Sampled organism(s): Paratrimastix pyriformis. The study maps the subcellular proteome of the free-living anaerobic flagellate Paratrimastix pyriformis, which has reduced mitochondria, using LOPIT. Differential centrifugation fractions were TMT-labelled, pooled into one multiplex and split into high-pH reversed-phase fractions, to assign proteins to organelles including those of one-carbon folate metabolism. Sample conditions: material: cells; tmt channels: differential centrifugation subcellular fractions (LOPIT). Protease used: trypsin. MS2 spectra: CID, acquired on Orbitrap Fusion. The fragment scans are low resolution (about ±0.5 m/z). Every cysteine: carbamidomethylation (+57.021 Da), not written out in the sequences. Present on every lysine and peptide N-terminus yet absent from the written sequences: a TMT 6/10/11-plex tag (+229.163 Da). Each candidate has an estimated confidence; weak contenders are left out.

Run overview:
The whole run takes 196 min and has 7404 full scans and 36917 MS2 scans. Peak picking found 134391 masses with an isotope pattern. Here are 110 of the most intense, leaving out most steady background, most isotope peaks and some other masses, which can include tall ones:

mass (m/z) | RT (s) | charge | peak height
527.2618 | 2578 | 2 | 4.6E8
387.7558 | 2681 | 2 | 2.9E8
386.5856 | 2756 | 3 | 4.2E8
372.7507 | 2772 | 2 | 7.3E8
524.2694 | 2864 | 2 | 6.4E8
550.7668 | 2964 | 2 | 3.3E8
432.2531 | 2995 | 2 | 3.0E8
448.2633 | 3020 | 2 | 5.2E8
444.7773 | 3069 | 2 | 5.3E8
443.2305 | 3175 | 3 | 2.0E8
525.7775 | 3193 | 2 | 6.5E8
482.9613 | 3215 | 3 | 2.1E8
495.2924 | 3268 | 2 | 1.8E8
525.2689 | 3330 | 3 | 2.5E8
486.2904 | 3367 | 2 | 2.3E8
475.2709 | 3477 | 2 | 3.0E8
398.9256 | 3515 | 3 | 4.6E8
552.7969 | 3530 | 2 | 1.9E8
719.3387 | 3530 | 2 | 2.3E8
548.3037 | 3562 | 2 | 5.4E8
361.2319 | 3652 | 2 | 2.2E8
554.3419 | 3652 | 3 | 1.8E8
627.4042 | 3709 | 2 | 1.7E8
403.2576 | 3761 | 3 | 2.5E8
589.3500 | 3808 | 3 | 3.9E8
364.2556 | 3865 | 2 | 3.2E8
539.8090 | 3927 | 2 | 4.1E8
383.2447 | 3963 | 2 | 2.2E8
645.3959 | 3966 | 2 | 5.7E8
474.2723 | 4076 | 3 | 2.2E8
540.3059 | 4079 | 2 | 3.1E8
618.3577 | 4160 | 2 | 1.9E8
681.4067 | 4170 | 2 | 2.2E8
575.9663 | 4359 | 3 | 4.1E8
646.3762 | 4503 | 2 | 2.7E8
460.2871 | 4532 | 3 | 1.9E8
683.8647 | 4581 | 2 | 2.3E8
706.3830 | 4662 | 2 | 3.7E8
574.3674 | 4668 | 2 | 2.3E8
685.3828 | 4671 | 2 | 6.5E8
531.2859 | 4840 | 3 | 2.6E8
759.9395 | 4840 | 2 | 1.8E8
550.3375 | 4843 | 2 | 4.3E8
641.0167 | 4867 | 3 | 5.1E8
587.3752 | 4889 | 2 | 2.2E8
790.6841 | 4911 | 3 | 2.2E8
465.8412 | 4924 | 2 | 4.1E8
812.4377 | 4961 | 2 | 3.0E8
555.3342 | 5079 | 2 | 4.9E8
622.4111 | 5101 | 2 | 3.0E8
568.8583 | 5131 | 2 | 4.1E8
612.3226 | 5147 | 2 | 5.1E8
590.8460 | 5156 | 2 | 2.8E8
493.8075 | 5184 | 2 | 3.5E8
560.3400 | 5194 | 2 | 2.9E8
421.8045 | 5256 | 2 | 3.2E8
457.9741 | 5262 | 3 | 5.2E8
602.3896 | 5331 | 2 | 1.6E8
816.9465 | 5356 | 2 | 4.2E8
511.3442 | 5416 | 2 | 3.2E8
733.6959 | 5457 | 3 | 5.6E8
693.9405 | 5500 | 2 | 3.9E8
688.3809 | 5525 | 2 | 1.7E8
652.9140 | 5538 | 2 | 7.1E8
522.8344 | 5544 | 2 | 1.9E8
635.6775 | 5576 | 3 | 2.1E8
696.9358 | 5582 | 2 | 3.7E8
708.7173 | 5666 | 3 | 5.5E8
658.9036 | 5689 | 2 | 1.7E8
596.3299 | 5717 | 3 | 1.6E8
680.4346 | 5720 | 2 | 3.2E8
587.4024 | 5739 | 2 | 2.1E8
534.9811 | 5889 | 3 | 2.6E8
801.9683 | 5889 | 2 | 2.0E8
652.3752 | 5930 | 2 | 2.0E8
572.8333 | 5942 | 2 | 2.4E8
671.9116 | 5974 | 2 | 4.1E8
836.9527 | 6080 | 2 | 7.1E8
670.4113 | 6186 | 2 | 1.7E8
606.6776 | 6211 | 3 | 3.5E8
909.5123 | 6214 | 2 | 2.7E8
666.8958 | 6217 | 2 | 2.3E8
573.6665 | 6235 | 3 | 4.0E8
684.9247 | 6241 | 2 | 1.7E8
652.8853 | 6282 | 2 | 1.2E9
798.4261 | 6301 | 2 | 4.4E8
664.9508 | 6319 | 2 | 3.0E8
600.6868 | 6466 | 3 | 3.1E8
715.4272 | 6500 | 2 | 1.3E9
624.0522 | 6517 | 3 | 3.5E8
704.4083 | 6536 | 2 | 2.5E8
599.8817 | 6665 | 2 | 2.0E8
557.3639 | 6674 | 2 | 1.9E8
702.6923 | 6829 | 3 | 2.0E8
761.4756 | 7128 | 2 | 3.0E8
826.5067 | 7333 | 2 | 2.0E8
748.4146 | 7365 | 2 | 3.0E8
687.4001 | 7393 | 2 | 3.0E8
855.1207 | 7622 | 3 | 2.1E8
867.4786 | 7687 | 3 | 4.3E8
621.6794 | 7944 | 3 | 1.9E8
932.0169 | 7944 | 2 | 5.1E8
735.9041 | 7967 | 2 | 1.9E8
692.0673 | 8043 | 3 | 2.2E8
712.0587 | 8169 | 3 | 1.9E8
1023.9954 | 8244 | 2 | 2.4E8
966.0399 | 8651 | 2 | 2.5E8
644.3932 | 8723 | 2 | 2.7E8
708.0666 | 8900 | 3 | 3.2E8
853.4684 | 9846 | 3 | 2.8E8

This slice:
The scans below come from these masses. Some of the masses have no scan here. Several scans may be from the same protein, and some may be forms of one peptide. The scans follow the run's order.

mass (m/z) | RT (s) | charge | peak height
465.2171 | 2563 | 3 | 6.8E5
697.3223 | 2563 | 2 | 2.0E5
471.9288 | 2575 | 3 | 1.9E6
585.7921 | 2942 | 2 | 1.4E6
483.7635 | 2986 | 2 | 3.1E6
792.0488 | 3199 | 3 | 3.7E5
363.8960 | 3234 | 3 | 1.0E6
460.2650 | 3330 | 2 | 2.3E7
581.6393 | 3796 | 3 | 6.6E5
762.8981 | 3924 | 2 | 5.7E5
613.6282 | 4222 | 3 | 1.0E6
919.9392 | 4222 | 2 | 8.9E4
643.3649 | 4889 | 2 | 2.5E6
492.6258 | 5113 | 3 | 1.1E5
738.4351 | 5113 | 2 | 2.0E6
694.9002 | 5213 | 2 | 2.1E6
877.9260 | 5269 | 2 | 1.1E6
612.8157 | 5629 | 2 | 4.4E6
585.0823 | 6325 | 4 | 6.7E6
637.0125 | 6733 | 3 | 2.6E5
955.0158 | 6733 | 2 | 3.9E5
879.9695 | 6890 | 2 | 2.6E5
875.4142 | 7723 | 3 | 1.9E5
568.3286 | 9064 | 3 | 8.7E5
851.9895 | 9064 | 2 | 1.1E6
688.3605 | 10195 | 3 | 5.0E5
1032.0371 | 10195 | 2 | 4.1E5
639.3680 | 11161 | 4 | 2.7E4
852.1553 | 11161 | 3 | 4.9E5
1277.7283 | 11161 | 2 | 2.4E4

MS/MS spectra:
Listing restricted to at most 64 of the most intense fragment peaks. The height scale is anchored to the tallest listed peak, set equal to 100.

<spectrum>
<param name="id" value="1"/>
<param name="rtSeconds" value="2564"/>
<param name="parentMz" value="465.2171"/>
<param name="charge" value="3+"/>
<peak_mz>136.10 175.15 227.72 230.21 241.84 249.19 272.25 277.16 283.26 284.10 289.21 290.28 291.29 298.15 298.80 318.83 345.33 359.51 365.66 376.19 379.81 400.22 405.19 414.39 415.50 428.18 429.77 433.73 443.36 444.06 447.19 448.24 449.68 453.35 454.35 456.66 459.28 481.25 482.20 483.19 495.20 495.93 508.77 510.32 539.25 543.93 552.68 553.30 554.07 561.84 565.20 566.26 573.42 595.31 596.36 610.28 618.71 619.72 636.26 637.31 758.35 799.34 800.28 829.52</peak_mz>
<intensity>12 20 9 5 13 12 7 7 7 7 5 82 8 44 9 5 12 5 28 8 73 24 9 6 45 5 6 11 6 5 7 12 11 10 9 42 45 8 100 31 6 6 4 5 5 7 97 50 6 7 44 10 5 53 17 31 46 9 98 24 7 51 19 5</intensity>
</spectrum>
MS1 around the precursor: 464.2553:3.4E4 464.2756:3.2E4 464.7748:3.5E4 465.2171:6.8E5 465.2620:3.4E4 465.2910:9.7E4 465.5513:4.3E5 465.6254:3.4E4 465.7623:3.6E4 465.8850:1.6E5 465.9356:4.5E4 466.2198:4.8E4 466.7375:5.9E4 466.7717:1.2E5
Potential peptides:
1. DHLYACDDR - 99%
Assigned peaks: 136.10 (immonium Y) | 175.15 (y1) | 241.84 (b2++) | 283.26 (y4++) | 290.28 (y2) | 298.15 (b3++) | 318.83 (y5++) | 345.33 (b1) | 379.81 (b4++) | 400.22 (y6++) | 405.19 (y3) | 415.50 (b5++) | 456.66 (y7++) | 459.28 (prec-H2O+++) | 482.20 (b2) | 483.19 (b2 iso1) | 495.20 (b6++) | 552.68 (b7++) | 565.20 (y4) | 566.26 (y4 iso1) | 595.31 (b3) | 596.36 (b3 iso1) | 610.28 (b8++) | 636.26 (y5) | 637.31 (y5 iso1) | 758.35 (b4) | 799.34 (y6) | 800.28 (y6 iso1) | 829.52 (b5)

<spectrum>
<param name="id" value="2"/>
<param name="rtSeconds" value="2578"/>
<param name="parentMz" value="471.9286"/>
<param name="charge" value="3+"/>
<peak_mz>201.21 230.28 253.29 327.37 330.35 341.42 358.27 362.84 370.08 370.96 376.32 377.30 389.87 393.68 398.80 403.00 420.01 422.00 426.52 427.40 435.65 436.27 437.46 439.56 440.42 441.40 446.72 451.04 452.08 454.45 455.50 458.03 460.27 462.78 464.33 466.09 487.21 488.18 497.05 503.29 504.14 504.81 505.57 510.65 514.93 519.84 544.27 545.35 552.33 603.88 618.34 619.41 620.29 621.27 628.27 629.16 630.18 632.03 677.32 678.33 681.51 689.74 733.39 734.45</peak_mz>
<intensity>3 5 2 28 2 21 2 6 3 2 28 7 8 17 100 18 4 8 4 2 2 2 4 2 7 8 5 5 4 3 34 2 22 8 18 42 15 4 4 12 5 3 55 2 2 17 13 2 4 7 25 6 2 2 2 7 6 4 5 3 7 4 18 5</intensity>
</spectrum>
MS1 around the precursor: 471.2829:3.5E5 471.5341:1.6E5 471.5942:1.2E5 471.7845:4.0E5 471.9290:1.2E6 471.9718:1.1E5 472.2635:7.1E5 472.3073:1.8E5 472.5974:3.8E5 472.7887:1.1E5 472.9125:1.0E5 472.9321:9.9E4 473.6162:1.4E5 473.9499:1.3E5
Potential peptides:
1. QEGHDLEK - 99%
Assigned peaks: 341.42 (b4++) | 376.32 (y1) | 377.30 (y1 iso1) | 398.80 (b5++) | 455.50 (b6++) | 464.33 (y6++) | 466.09 (prec-H2O+++) | 487.21 (b2) | 488.18 (b2 iso1) | 519.84 (b7++ or y7-H2O++) | 544.27 (b3) | 545.35 (b3 iso1) | 618.34 (y3) | 619.41 (y3 iso1) | 733.39 (y4) | 734.45 (y4 iso1)

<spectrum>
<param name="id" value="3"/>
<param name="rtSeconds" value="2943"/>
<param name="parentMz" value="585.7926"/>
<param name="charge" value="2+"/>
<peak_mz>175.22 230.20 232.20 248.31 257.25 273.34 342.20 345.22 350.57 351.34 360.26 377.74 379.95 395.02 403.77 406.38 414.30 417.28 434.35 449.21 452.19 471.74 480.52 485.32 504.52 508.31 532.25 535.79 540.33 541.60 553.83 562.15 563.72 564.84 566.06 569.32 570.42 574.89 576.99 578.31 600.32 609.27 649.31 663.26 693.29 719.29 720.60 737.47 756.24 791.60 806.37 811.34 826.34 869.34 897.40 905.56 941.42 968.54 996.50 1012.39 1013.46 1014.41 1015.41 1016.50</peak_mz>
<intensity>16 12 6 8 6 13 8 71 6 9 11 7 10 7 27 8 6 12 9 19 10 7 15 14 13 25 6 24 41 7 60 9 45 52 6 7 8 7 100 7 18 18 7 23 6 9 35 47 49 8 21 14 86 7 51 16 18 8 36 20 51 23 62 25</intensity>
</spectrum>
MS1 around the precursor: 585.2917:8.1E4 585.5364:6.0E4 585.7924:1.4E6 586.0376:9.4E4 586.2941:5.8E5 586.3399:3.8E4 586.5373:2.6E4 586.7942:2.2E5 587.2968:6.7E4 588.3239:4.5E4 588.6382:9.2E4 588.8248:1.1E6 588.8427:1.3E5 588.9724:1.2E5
Potential peptides:
1. DYTQCVR - 99%
Assigned peaks: 175.22 (y1) | 257.25 (y2-NH3) | 345.22 (b1) | 417.28 (y3-NH3) | 434.35 (y3) | 508.31 (b2) | 562.15 (y4) | 576.99 (prec-H2O++) | 609.27 (b3) | 663.26 (y5) | 719.29 (b4-H2O) | 737.47 (b4) | 826.34 (y6) | 869.34 (a5) | 897.40 (b5) | 968.54 (a6) | 996.50 (b6)

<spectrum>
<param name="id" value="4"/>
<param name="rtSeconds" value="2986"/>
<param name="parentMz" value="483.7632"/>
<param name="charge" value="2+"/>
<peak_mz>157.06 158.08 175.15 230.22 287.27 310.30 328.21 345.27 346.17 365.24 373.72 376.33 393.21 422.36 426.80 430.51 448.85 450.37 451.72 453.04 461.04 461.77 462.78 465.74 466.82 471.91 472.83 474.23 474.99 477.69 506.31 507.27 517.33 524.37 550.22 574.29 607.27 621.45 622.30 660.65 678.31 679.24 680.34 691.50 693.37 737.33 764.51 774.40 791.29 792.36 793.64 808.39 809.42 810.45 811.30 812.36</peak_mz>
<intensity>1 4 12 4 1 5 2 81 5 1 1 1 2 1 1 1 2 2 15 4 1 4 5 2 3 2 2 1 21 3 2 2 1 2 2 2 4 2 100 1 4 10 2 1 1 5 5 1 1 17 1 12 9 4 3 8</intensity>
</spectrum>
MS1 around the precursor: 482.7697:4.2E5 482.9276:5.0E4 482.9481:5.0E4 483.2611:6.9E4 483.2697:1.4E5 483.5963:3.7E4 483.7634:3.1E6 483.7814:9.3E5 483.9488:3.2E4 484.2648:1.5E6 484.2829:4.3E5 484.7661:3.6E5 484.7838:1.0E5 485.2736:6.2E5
Potential peptides:
1. GYGDGLR - 99%
Assigned peaks: 158.08 (y1-NH3) | 175.15 (y1) | 345.27 (y3) | 450.37 (b2) | 474.99 (prec-H2O++) | 507.27 (b3) | 622.30 (b4) | 679.24 (b5) | 764.51 (a6) | 792.36 (b6)

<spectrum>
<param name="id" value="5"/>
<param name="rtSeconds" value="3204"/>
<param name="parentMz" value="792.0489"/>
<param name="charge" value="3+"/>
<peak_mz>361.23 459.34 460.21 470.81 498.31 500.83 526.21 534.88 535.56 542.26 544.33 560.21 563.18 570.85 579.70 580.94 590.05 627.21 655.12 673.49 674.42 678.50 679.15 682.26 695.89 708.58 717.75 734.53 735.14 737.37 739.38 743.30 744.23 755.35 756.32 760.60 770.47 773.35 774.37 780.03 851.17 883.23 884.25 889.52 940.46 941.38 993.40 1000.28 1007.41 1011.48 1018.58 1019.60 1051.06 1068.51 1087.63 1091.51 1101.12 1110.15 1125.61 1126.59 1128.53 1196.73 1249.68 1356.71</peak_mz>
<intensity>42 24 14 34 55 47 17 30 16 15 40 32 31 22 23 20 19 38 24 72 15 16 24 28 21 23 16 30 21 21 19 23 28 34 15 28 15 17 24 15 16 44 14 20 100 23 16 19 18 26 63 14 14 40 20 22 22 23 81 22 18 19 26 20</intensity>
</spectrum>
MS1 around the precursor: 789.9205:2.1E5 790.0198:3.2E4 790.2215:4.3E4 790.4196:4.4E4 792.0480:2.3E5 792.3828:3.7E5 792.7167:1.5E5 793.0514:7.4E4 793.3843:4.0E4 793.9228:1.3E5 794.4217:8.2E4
Potential peptides:
1. SAATLDTECAGGAGGAQEHSVR - 99%
Assigned peaks: 361.23 (y3) | 459.34 (b3) | 470.81 (y9++) | 498.31 (y4) | 534.88 (y11++) | 542.26 (b4-H2O) | 560.21 (b4) | 563.18 (y12++) | 627.21 (y5) | 673.49 (b5) | 674.42 (b5 iso1) | 679.15 (y14++) | 682.26 (b12++) | 717.75 (b13++) | 737.37 (y6-H2O or b14-H2O++) | 743.30 (y15++) | 755.35 (y6) | 756.32 (y6 iso1) | 770.47 (b6-H2O) | 883.23 (y8) | 884.25 (y8 iso1) | 889.52 (b7) | 940.46 (y9) | 941.38 (y9 iso1) | 1007.41 (b19++) | 1011.48 (y10) | 1018.58 (b8) | 1019.60 (b8 iso1) | 1051.06 (b20++) | 1068.51 (y11) | 1091.51 (b21-H2O++) | 1125.61 (y12) | 1126.59 (y12 iso1) | 1196.73 (y13) | 1249.68 (b10) | 1356.71 (y14)

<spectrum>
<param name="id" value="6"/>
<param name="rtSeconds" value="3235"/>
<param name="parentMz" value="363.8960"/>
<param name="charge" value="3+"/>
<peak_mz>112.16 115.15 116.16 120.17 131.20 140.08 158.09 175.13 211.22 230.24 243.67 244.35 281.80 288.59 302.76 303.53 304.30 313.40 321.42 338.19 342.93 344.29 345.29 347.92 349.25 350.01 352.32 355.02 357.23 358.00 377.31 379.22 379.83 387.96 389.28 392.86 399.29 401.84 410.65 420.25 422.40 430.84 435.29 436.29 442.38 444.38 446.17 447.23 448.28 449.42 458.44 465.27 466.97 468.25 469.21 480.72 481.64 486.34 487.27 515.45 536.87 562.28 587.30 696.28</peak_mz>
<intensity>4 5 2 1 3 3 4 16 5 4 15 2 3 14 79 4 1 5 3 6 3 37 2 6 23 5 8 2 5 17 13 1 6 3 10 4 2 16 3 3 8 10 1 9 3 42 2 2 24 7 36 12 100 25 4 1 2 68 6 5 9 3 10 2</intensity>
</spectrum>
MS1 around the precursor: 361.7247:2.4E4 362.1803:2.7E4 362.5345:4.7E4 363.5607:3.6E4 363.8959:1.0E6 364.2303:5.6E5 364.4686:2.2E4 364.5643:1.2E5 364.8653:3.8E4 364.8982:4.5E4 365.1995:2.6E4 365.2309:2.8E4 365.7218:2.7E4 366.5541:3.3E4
Potential peptides:
1. FARPTLR - 98%
Assigned peaks: 158.09 (y1-NH3) | 175.13 (y1) | 243.67 (y4++) | 302.76 (b3++) | 349.25 (a1) | 357.23 (y6++) | 358.00 (prec-H2O+++) | 377.31 (b1) | 389.28 (y3) | 401.84 (b5++) | 420.25 (a2) | 448.28 (b2) | 449.42 (b2 iso1) | 458.44 (b6++) | 486.34 (y4) | 487.27 (y4 iso1) | 587.30 (b3-NH3)

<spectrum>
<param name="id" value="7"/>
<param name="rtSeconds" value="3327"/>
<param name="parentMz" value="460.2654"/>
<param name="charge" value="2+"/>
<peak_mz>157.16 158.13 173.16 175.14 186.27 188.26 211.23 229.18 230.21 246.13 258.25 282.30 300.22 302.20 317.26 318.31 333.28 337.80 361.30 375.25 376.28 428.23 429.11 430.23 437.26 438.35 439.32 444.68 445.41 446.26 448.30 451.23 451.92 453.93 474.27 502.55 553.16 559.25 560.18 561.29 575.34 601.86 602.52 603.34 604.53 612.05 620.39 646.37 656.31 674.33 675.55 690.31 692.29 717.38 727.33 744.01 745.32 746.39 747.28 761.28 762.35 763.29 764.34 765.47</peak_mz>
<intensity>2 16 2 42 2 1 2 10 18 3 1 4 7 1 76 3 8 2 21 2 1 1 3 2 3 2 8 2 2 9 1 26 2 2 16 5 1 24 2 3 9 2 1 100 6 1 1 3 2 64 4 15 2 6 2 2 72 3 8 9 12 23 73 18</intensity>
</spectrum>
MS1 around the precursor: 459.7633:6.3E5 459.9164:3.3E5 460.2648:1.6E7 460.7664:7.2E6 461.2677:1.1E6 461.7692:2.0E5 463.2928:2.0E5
Potential peptides: not identified

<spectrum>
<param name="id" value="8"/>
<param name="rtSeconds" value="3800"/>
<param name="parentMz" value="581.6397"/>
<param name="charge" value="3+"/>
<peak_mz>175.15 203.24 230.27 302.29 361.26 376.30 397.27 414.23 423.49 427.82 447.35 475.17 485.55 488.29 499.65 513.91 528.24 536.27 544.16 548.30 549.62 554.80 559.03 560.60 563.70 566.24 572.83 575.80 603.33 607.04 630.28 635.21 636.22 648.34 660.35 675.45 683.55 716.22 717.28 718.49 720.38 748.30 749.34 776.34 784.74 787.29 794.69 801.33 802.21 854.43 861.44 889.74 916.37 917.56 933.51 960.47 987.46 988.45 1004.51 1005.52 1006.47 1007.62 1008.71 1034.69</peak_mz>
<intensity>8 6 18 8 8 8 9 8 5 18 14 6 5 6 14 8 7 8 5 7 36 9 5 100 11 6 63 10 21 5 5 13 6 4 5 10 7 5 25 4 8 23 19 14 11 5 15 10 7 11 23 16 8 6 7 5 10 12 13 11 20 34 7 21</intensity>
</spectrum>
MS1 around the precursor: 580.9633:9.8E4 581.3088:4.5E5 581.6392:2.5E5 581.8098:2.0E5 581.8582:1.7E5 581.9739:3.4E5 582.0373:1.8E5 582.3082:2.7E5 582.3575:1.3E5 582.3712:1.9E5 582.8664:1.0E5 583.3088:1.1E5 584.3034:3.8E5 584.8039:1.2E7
Potential peptides:
1. FAEAQLHGEQVER - 95%
Assigned peaks: 175.15 (y1) | 427.82 (y7++) | 513.91 (b7++) | 548.30 (y9++) | 575.80 (prec-H2O+++) | 607.04 (b9++) | 630.28 (b4-H2O) | 660.35 (y5) | 717.28 (y6) | 720.38 (b11++) | 748.30 (a5) | 776.34 (b5) | 784.74 (b12++) | 854.43 (y7)

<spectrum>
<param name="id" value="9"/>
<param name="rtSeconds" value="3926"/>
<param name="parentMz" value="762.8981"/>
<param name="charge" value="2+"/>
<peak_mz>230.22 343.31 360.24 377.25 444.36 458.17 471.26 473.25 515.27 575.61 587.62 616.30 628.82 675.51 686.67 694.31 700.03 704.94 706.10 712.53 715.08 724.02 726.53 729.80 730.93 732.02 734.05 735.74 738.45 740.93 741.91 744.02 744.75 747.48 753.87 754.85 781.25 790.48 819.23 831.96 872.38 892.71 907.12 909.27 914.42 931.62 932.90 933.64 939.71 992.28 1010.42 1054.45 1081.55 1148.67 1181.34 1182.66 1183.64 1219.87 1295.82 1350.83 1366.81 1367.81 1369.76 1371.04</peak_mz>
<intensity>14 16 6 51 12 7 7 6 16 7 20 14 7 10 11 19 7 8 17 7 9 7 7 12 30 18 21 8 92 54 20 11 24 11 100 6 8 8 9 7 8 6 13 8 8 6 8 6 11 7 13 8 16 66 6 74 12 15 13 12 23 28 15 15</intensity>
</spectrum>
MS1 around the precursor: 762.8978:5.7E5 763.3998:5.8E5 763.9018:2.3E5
Potential peptides:
1. LTATQSTTDAMR - 99%
Assigned peaks: 343.31 (b1) | 360.24 (y3-NH3) | 377.25 (y3) | 444.36 (b2) | 515.27 (b3) | 616.30 (b4) | 694.31 (y6) | 726.53 (b5-H2O) | 753.87 (prec-H2O++) | 781.25 (y7) | 909.27 (y8) | 914.42 (b7-H2O) | 1010.42 (y9) | 1081.55 (y10) | 1148.67 (b9) | 1182.66 (y11) | 1183.64 (y11 iso1) | 1219.87 (b10) | 1350.83 (b11)

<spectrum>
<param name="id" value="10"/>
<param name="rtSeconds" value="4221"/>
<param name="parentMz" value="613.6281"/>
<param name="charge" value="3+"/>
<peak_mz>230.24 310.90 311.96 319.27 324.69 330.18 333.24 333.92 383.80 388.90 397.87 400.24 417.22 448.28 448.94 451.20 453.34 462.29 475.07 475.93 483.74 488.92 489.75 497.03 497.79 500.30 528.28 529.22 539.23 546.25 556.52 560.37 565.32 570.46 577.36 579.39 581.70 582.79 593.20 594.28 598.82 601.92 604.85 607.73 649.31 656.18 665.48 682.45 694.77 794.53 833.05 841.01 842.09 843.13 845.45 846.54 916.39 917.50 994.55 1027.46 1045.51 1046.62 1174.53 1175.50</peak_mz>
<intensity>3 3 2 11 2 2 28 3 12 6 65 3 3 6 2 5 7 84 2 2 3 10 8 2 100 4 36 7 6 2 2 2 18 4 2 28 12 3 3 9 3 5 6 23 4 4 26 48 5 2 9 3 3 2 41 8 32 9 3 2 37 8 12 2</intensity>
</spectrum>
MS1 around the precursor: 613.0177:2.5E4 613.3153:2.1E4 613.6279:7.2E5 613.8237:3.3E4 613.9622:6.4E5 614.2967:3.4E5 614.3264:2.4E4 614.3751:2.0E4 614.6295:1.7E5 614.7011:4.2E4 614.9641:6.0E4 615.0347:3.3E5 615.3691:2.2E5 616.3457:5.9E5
Potential peptides:
1. LGQHEEAYACFER - 99%
Assigned peaks: 333.24 (b4++) | 397.87 (b5++) | 400.24 (b2) | 451.20 (y3) | 453.34 (b6-H2O++) | 462.29 (b6++) | 488.92 (b7-H2O++) | 497.79 (b7++) | 528.28 (b3) | 529.22 (b3 iso1) | 579.39 (b8++) | 594.28 (y4-NH3) | 607.73 (prec-H2O+++) | 665.48 (b4) | 682.45 (y5) | 794.53 (b5) | 833.05 (b12++) | 845.45 (y6) | 846.54 (y6 iso1) | 916.39 (y7) | 917.50 (y7 iso1) | 994.55 (b7) | 1045.51 (y8) | 1046.62 (y8 iso1) | 1174.53 (y9) | 1175.50 (y9 iso1)

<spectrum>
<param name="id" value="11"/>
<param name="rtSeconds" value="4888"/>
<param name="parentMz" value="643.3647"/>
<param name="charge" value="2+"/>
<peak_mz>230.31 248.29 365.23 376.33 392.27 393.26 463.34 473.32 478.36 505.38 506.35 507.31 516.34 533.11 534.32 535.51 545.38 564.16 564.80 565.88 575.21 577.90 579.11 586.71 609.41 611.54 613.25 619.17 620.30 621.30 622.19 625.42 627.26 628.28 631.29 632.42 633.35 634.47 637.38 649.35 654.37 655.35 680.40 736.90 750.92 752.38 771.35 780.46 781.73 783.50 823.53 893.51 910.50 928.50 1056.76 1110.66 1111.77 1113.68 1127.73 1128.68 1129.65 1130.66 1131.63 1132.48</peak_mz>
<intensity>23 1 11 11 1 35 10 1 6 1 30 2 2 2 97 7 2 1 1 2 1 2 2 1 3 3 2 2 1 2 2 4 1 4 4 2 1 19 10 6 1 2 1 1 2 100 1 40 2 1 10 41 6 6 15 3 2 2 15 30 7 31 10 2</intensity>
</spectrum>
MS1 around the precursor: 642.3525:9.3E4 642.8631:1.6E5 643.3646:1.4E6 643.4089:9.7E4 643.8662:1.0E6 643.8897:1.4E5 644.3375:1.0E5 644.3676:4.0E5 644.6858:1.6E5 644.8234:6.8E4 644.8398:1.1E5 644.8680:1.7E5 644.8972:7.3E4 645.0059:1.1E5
Potential peptides:
1. YIMDASK - 99%
Assigned peaks: 365.23 (a1) | 376.33 (y1) | 393.26 (b1) | 463.34 (y2) | 478.36 (a2) | 506.35 (b2) | 507.31 (b2 iso1) | 534.32 (y3) | 535.51 (y3 iso1) | 609.41 (a3) | 631.29 (y4-H2O) | 634.47 (prec-H2O++) | 637.38 (b3) | 649.35 (y4) | 752.38 (b4) | 780.46 (y5) | 823.53 (b5) | 893.51 (y6) | 910.50 (b6)

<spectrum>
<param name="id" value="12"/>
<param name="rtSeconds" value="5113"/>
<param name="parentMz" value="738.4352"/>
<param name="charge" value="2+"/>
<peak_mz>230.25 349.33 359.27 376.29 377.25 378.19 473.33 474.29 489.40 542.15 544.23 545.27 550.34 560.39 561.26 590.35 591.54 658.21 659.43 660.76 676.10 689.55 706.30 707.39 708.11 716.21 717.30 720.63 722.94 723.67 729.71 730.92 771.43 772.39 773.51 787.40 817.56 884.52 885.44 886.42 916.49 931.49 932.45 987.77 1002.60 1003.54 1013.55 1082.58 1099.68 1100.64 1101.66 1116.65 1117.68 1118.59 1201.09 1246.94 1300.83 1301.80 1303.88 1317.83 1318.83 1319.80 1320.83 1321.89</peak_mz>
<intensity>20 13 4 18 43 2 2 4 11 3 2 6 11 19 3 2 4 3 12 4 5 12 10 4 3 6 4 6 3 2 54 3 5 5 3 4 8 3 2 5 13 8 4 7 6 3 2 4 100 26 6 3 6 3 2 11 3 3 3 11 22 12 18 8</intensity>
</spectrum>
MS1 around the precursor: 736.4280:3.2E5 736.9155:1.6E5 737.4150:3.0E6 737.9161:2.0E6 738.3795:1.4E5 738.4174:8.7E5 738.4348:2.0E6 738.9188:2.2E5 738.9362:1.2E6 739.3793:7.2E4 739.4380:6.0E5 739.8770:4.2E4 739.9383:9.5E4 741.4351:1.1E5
Potential peptides:
1. FPANQEALK - 99%
Assigned peaks: 349.33 (a1) | 359.27 (y1-NH3) | 376.29 (y1) | 377.25 (b1) | 378.19 (b1 iso1) | 474.29 (b2) | 489.40 (y2) | 545.27 (b3) | 550.34 (y8++) | 560.39 (y3) | 561.26 (y3 iso1) | 659.43 (b4) | 689.55 (y4) | 729.71 (prec-H2O++) | 787.40 (b5) | 817.56 (y5) | 916.49 (b6) | 931.49 (y6) | 932.45 (y6 iso1) | 1002.60 (y7) | 1003.54 (y7 iso1) | 1099.68 (y8) | 1100.64 (b8) | 1101.66 (b8 iso1)

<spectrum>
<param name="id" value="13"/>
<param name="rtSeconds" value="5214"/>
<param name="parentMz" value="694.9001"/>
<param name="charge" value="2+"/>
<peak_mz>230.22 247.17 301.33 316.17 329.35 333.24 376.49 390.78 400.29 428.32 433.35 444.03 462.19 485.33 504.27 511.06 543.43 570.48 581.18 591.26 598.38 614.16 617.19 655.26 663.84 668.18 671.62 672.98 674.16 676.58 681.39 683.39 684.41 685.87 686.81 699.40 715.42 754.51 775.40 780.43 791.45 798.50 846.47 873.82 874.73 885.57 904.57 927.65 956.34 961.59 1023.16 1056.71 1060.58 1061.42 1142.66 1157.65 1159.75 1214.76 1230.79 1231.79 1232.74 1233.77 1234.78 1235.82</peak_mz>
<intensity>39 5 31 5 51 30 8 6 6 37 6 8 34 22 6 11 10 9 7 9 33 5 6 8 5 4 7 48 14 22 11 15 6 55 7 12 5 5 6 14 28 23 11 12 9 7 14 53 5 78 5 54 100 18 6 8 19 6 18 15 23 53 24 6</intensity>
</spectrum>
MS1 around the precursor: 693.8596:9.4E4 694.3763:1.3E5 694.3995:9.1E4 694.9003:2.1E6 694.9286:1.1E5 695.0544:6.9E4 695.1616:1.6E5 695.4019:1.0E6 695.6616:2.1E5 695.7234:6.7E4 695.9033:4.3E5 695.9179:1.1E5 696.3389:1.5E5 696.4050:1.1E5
Potential peptides:
1. VVGLTVEETGR - 99%
Assigned peaks: 301.33 (a1) | 316.17 (y3-NH3) | 329.35 (b1) | 333.24 (y3) | 400.29 (a2) | 428.32 (b2) | 462.19 (y4) | 485.33 (b3) | 570.48 (a4) | 591.26 (y5) | 598.38 (b4) | 671.62 (a5) | 681.39 (b5-H2O) | 685.87 (prec-H2O++) | 699.40 (b5) | 780.43 (b6-H2O) | 791.45 (y7) | 798.50 (b6) | 904.57 (y8) | 927.65 (b7) | 961.59 (y9) | 1056.71 (b8) | 1060.58 (y10) | 1061.42 (y10 iso1) | 1157.65 (b9) | 1214.76 (b10)

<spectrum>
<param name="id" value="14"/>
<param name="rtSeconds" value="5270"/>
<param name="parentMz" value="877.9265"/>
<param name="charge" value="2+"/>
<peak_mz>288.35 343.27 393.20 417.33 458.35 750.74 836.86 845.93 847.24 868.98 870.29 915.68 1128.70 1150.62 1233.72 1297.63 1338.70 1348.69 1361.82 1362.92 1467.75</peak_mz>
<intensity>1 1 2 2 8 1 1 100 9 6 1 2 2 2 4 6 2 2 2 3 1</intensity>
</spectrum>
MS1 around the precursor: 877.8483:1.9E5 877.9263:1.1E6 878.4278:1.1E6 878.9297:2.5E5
Potential peptides:
1. IDM[Oxidation]PYAASEDELR - 90%
Assigned peaks: 288.35 (y2) | 417.33 (y3) | 458.35 (b2) | 868.98 (prec-H2O++) | 1150.62 (y10) | 1297.63 (y11) | 1338.70 (b10) | 1467.75 (b11)

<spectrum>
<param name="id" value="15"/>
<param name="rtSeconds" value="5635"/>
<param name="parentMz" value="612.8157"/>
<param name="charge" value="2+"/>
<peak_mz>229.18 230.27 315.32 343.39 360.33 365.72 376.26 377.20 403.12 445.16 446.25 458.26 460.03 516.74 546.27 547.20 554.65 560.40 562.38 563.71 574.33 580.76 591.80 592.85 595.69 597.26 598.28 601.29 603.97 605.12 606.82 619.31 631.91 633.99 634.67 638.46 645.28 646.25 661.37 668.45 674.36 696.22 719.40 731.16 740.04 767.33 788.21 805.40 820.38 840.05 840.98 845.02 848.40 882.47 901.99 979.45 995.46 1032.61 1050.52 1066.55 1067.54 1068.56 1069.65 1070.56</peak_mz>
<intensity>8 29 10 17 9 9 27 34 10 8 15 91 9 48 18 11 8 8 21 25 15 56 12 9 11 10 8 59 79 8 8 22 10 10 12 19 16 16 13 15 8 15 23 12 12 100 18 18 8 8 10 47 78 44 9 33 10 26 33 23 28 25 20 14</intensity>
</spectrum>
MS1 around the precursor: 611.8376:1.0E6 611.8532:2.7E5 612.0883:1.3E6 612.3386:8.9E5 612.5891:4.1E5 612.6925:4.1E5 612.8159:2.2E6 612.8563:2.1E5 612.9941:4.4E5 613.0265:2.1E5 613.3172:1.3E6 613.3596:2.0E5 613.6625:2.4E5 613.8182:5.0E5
Potential peptides:
1. IDFNEMAR - 99%
Assigned peaks: 315.32 (a1) | 343.39 (b1) | 377.20 (y3) | 458.26 (b2) | 603.97 (prec-H2O++) | 719.40 (b4) | 767.33 (y6) | 848.40 (b5) | 882.47 (y7) | 979.45 (b6) | 1050.52 (b7)

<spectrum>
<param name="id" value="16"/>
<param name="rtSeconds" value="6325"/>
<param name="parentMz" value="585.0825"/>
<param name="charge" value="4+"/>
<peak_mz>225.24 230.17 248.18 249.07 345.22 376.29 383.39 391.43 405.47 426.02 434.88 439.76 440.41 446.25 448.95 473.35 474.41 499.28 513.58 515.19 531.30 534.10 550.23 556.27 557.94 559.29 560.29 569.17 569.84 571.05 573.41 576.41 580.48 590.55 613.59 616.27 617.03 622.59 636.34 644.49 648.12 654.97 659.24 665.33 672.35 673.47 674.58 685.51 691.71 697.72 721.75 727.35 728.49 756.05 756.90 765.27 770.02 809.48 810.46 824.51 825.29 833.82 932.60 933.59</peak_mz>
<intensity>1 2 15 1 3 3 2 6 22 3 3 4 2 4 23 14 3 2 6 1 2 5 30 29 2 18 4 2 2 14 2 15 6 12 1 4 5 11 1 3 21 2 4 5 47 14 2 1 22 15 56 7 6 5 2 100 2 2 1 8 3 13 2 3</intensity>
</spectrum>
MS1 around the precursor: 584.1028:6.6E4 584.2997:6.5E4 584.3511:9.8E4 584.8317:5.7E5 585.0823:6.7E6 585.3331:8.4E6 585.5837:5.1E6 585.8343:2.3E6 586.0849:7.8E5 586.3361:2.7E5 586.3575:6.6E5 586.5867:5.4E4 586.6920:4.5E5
Potential peptides: unassigned

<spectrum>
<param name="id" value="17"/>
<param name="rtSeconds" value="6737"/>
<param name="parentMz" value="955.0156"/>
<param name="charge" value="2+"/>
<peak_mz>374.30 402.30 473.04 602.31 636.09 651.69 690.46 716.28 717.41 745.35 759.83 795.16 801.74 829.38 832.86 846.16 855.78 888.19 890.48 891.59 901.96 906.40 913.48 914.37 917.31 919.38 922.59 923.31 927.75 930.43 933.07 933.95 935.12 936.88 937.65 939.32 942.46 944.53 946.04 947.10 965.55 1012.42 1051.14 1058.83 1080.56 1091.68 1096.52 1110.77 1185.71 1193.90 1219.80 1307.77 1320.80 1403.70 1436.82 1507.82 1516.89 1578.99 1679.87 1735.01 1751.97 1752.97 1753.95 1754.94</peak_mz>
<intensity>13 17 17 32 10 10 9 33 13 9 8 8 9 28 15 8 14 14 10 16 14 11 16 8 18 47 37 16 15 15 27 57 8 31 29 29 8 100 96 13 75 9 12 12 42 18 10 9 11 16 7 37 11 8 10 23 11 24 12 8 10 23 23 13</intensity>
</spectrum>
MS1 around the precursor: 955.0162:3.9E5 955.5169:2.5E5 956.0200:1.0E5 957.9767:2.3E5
Potential peptides:
1. TAAENIDFQTTILSR - 99%
Assigned peaks: 374.30 (a2) | 402.30 (b2) | 602.31 (b4) | 690.46 (y6) | 716.28 (b5) | 717.41 (b5 iso1) | 829.38 (b6) | 944.53 (b7) | 946.04 (prec-H2O++) | 965.55 (y8) | 1080.56 (y9) | 1091.68 (b8) | 1193.90 (y10) | 1219.80 (b9) | 1307.77 (y11) | 1320.80 (b10) | 1403.70 (b11-H2O) | 1436.82 (y12) | 1507.82 (y13) | 1516.89 (b12-H2O) | 1578.99 (y14) | 1735.01 (b14)

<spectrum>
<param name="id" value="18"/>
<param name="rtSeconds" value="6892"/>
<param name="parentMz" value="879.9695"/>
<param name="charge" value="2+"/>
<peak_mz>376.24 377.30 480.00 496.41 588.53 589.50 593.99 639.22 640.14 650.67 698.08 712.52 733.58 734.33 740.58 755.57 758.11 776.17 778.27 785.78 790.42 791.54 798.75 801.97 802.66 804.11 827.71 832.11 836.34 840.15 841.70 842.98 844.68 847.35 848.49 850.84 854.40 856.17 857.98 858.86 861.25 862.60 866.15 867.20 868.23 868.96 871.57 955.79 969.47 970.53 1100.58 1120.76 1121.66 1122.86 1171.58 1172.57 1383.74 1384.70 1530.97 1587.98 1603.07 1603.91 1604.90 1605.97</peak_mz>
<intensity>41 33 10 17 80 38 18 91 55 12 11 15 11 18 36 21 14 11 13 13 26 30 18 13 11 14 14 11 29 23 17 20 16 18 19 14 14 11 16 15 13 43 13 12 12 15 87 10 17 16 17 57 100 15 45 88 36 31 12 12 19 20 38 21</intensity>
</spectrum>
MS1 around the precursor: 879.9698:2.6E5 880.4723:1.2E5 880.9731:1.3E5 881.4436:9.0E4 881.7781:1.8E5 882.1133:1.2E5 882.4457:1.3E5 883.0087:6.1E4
Potential peptides:
1. FFDSNESDLVK - 98%
Assigned peaks: 376.24 (y1) | 496.41 (a2) | 588.53 (y3) | 589.50 (y3 iso1) | 639.22 (b3) | 790.42 (y5) | 969.47 (b6) | 1120.76 (y8) | 1171.58 (b8) | 1383.74 (b10) | 1384.70 (b10 iso1)

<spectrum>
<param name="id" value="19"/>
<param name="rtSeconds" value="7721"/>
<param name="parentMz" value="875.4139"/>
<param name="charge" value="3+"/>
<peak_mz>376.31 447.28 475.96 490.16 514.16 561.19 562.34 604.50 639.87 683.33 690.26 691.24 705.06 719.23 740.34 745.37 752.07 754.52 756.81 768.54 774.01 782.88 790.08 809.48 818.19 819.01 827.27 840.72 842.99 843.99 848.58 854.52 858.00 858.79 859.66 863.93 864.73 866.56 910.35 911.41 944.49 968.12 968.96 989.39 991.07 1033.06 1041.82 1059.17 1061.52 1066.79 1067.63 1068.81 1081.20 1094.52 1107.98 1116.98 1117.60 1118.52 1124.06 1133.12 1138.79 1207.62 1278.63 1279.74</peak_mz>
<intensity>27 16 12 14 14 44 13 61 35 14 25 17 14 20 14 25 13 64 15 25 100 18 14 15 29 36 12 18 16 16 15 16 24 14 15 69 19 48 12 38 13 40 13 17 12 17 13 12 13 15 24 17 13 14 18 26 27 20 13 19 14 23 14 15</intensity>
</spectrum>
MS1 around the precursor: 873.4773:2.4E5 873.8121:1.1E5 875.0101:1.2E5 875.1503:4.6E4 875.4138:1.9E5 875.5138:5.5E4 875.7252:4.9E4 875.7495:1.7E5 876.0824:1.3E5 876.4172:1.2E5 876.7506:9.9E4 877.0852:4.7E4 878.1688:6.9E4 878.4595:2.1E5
Potential peptides:
1. FGDACEANLAQTGALWEAEDAR - 90%
Assigned peaks: 490.16 (y4) | 561.19 (y5) | 562.34 (y5 iso1) | 604.50 (b9++) | 639.87 (b10++) | 690.26 (y6) | 754.52 (b12++) | 774.01 (b13-H2O++) | 782.88 (b13++) | 968.12 (b16++) | 989.39 (y8) | 1059.17 (b18-H2O++) | 1094.52 (b8) | 1117.60 (y10) | 1118.52 (y10 iso1) | 1207.62 (b9) | 1278.63 (b10)

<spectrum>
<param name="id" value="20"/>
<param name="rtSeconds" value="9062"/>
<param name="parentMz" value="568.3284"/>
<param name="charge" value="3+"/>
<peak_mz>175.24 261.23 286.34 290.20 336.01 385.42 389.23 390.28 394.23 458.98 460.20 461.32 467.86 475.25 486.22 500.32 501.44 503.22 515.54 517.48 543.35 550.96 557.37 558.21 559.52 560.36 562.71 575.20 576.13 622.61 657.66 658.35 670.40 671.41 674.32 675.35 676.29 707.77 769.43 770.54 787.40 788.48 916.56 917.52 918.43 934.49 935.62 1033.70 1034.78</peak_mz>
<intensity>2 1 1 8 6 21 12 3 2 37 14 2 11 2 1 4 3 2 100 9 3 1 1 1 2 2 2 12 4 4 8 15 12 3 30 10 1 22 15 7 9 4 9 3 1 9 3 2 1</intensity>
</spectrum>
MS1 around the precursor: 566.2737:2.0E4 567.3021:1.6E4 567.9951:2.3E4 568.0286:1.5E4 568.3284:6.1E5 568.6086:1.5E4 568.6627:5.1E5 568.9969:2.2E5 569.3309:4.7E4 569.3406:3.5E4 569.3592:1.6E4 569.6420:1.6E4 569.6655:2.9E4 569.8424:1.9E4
Potential peptides:
1. GVNAVVFIVDAVDR - 99%
Assigned peaks: 175.24 (y1) | 290.20 (y2) | 385.42 (y7-H2O++ or b6++) | 389.23 (y3) | 390.28 (y3 iso1) | 394.23 (y7++) | 458.98 (b7++) | 460.20 (y4) | 461.32 (y4 iso1) | 467.86 (y8++) | 500.32 (b3) | 515.54 (b8++) | 517.48 (y9++) | 543.35 (a4) | 575.20 (y5) | 576.13 (y5 iso1) | 622.61 (b10++) | 658.35 (b11++) | 670.40 (b5) | 671.41 (b5 iso1) | 674.32 (y6) | 675.35 (y6 iso1) | 707.77 (b12++) | 769.43 (b6) | 770.54 (b6 iso1) | 787.40 (y7) | 788.48 (y7 iso1) | 916.56 (b7) | 934.49 (y8) | 935.62 (y8 iso1) | 1033.70 (y9) | 1034.78 (y9 iso1)

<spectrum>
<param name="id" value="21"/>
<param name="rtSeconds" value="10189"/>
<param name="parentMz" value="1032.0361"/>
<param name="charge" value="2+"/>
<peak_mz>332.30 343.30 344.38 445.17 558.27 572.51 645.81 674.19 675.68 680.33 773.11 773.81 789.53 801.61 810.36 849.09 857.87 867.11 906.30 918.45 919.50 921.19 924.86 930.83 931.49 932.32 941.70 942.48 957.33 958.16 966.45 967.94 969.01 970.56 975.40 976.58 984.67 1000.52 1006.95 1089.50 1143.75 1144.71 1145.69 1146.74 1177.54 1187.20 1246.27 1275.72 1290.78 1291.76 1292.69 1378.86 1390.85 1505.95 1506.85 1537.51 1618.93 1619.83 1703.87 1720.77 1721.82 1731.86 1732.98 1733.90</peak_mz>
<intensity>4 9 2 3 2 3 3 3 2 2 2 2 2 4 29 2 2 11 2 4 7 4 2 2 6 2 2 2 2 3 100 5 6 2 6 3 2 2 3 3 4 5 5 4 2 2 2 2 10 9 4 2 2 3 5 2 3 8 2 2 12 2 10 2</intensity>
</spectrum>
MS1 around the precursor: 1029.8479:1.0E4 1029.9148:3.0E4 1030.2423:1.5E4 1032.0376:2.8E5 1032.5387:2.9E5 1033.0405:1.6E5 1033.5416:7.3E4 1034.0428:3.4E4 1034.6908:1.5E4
Potential peptides:
1. LPSFDEGPAFSQLLQAN - 90%
Assigned peaks: 332.30 (y3) | 343.30 (b1) | 445.17 (y4) | 558.27 (y5) | 789.53 (b5) | 918.45 (b6) | 975.40 (b7) | 976.58 (b7 iso1) | 1143.75 (b9) | 1145.69 (y11) | 1146.74 (y11 iso1) | 1290.78 (b10) | 1291.76 (b10 iso1) | 1505.95 (b12) | 1618.93 (b13) | 1731.86 (b14)

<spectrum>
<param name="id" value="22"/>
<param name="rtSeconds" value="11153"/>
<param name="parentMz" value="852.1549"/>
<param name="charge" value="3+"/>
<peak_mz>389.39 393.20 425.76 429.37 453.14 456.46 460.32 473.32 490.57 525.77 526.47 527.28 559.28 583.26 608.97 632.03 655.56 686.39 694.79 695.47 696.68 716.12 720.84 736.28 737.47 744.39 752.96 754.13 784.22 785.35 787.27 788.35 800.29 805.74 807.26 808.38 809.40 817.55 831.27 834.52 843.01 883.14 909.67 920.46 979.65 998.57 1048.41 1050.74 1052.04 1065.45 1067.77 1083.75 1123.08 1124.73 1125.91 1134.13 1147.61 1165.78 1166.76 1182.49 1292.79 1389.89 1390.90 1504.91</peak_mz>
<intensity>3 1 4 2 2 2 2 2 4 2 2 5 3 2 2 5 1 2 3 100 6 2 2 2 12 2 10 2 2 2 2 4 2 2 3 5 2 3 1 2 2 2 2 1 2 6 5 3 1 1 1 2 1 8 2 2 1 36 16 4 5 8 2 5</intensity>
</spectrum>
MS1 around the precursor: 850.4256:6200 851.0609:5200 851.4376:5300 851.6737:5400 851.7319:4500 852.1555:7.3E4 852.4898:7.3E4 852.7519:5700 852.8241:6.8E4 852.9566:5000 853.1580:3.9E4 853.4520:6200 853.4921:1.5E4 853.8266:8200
Potential peptides:
1. LIAPLIEADPPAGFDFVVATLR - 99%
Assigned peaks: 389.39 (y3) | 456.46 (b2) | 527.28 (b3) | 559.28 (y5) | 695.47 (y13++) | 737.47 (b5) | 752.96 (y14++) | 805.74 (y7) | 998.57 (b17++) | 1048.41 (b18++) | 1050.74 (b8) | 1124.73 (y10) | 1125.91 (y10 iso1) | 1134.13 (b20++) | 1165.78 (b9) | 1166.76 (b9 iso1) | 1292.79 (y12) | 1389.89 (y13) | 1390.90 (y13 iso1) | 1504.91 (y14)

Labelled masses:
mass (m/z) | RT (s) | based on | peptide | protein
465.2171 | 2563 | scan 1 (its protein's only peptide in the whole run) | DHLYACDDR | Soluble calcium-activated nucleotidase 1 (A0ABQ8UVA0) (rests on one peptide)
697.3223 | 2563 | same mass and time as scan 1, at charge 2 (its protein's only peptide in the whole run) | DHLYACDDR | Soluble calcium-activated nucleotidase 1 (A0ABQ8UVA0) (rests on one peptide)
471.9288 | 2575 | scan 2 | QEGHDLEK | EF-hand domain-containing protein (A0ABQ8U2Y1)
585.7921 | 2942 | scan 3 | DYTQCVR | Intraflagellar transport protein 88 (A0ABQ8UNH2)
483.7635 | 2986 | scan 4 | GYGDGLR | GTP-binding protein SAR1B (A0ABQ8ULI3)
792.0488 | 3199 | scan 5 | SAATLDTECAGGAGGAQEHSVR | non-specific serine/threonine protein kinase (A0ABQ8UV66)
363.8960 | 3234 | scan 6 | FARPTLR | EF-hand domain-containing protein (A0ABQ8U2Y1)
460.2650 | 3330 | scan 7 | no label | -
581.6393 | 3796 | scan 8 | FAEAQLHGEQVER | Kinesin-related protein 13 (A0ABQ8UJ99)
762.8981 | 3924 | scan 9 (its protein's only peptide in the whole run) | LTATQSTTDAMR | Serine/threonine-protein kinase CTR1 (A0ABQ8UVC4) (rests on one peptide)
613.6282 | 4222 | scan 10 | LGQHEEAYACFER | Intraflagellar transport protein 88 (A0ABQ8UNH2)
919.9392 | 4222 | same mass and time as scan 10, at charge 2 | LGQHEEAYACFER | Intraflagellar transport protein 88 (A0ABQ8UNH2)
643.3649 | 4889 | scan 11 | YIMDASK | Intraflagellar transport protein 88 (A0ABQ8UNH2)
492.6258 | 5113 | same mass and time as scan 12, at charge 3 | FPANQEALK | Intraflagellar transport protein 88 (A0ABQ8UNH2)
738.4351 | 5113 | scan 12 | FPANQEALK | Intraflagellar transport protein 88 (A0ABQ8UNH2)
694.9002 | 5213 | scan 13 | VVGLTVEETGR | DNA replication licensing factor MCM5 (A0ABQ8UGL9)
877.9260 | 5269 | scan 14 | IDM[Oxidation]PYAASEDELR | GTP-binding protein SAR1B (A0ABQ8ULI3)
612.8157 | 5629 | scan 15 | IDFNEMAR | EF-hand domain-containing protein (A0ABQ8U2Y1)
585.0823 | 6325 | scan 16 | no label | -
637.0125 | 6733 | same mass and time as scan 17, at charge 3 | TAAENIDFQTTILSR | DNA replication licensing factor MCM5 (A0ABQ8UGL9)
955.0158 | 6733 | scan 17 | TAAENIDFQTTILSR | DNA replication licensing factor MCM5 (A0ABQ8UGL9)
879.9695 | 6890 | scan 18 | FFDSNESDLVK | non-specific serine/threonine protein kinase (A0ABQ8UV66)
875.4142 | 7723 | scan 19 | FGDACEANLAQTGALWEAEDAR | Kinesin-related protein 13 (A0ABQ8UJ99)
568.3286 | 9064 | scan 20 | GVNAVVFIVDAVDR | GTP-binding protein SAR1B (A0ABQ8ULI3)
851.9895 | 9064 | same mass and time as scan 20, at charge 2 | GVNAVVFIVDAVDR | GTP-binding protein SAR1B (A0ABQ8ULI3)
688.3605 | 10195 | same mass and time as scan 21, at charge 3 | LPSFDEGPAFSQLLQAN | EF-hand domain-containing protein (A0ABQ8U2Y1)
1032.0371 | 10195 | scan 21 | LPSFDEGPAFSQLLQAN | EF-hand domain-containing protein (A0ABQ8U2Y1)
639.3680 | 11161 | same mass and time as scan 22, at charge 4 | LIAPLIEADPPAGFDFVVATLR | Intraflagellar transport protein 88 (A0ABQ8UNH2)
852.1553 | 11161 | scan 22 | LIAPLIEADPPAGFDFVVATLR | Intraflagellar transport protein 88 (A0ABQ8UNH2)
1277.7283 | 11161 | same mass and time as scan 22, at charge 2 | LIAPLIEADPPAGFDFVVATLR | Intraflagellar transport protein 88 (A0ABQ8UNH2)

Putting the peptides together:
- Scans 2, 6, 15 and 21: 4 peptides of EF-hand domain-containing protein (PAPYR_11849, A0ABQ8U2Y1). These scans cover residues 229-236, 275-289 and 347-363 of its 446 residues.
- Scans 3, 10, 11, 12 and 22: 5 peptides of Intraflagellar transport protein 88 (PAPYR_3889, A0ABQ8UNH2). These scans cover residues 7-13, 172-200, 349-361 and 500-508 of its 534 residues.
- Scans 4, 14 and 20: 3 peptides of GTP-binding protein SAR1B (PAPYR_4898, A0ABQ8ULI3). These scans cover residues 110-123, 154-166 and 201-207 of its 213 residues.
- Scans 5 and 18: 2 peptides of non-specific serine/threonine protein kinase (PAPYR_2019, A0ABQ8UV66). These scans cover residues 758-768 and 1683-1704 of its 1896 residues.
- Scans 8 and 19: 2 peptides of Kinesin-related protein 13 (PAPYR_7814, A0ABQ8UJ99). These scans cover residues 1666-1687 and 1888-1900 of its 2090 residues.
- Scans 13 and 17: 2 peptides of DNA replication licensing factor MCM5 (PAPYR_8296, A0ABQ8UGL9). These scans cover residues 76-86 and 278-292 of its 891 residues.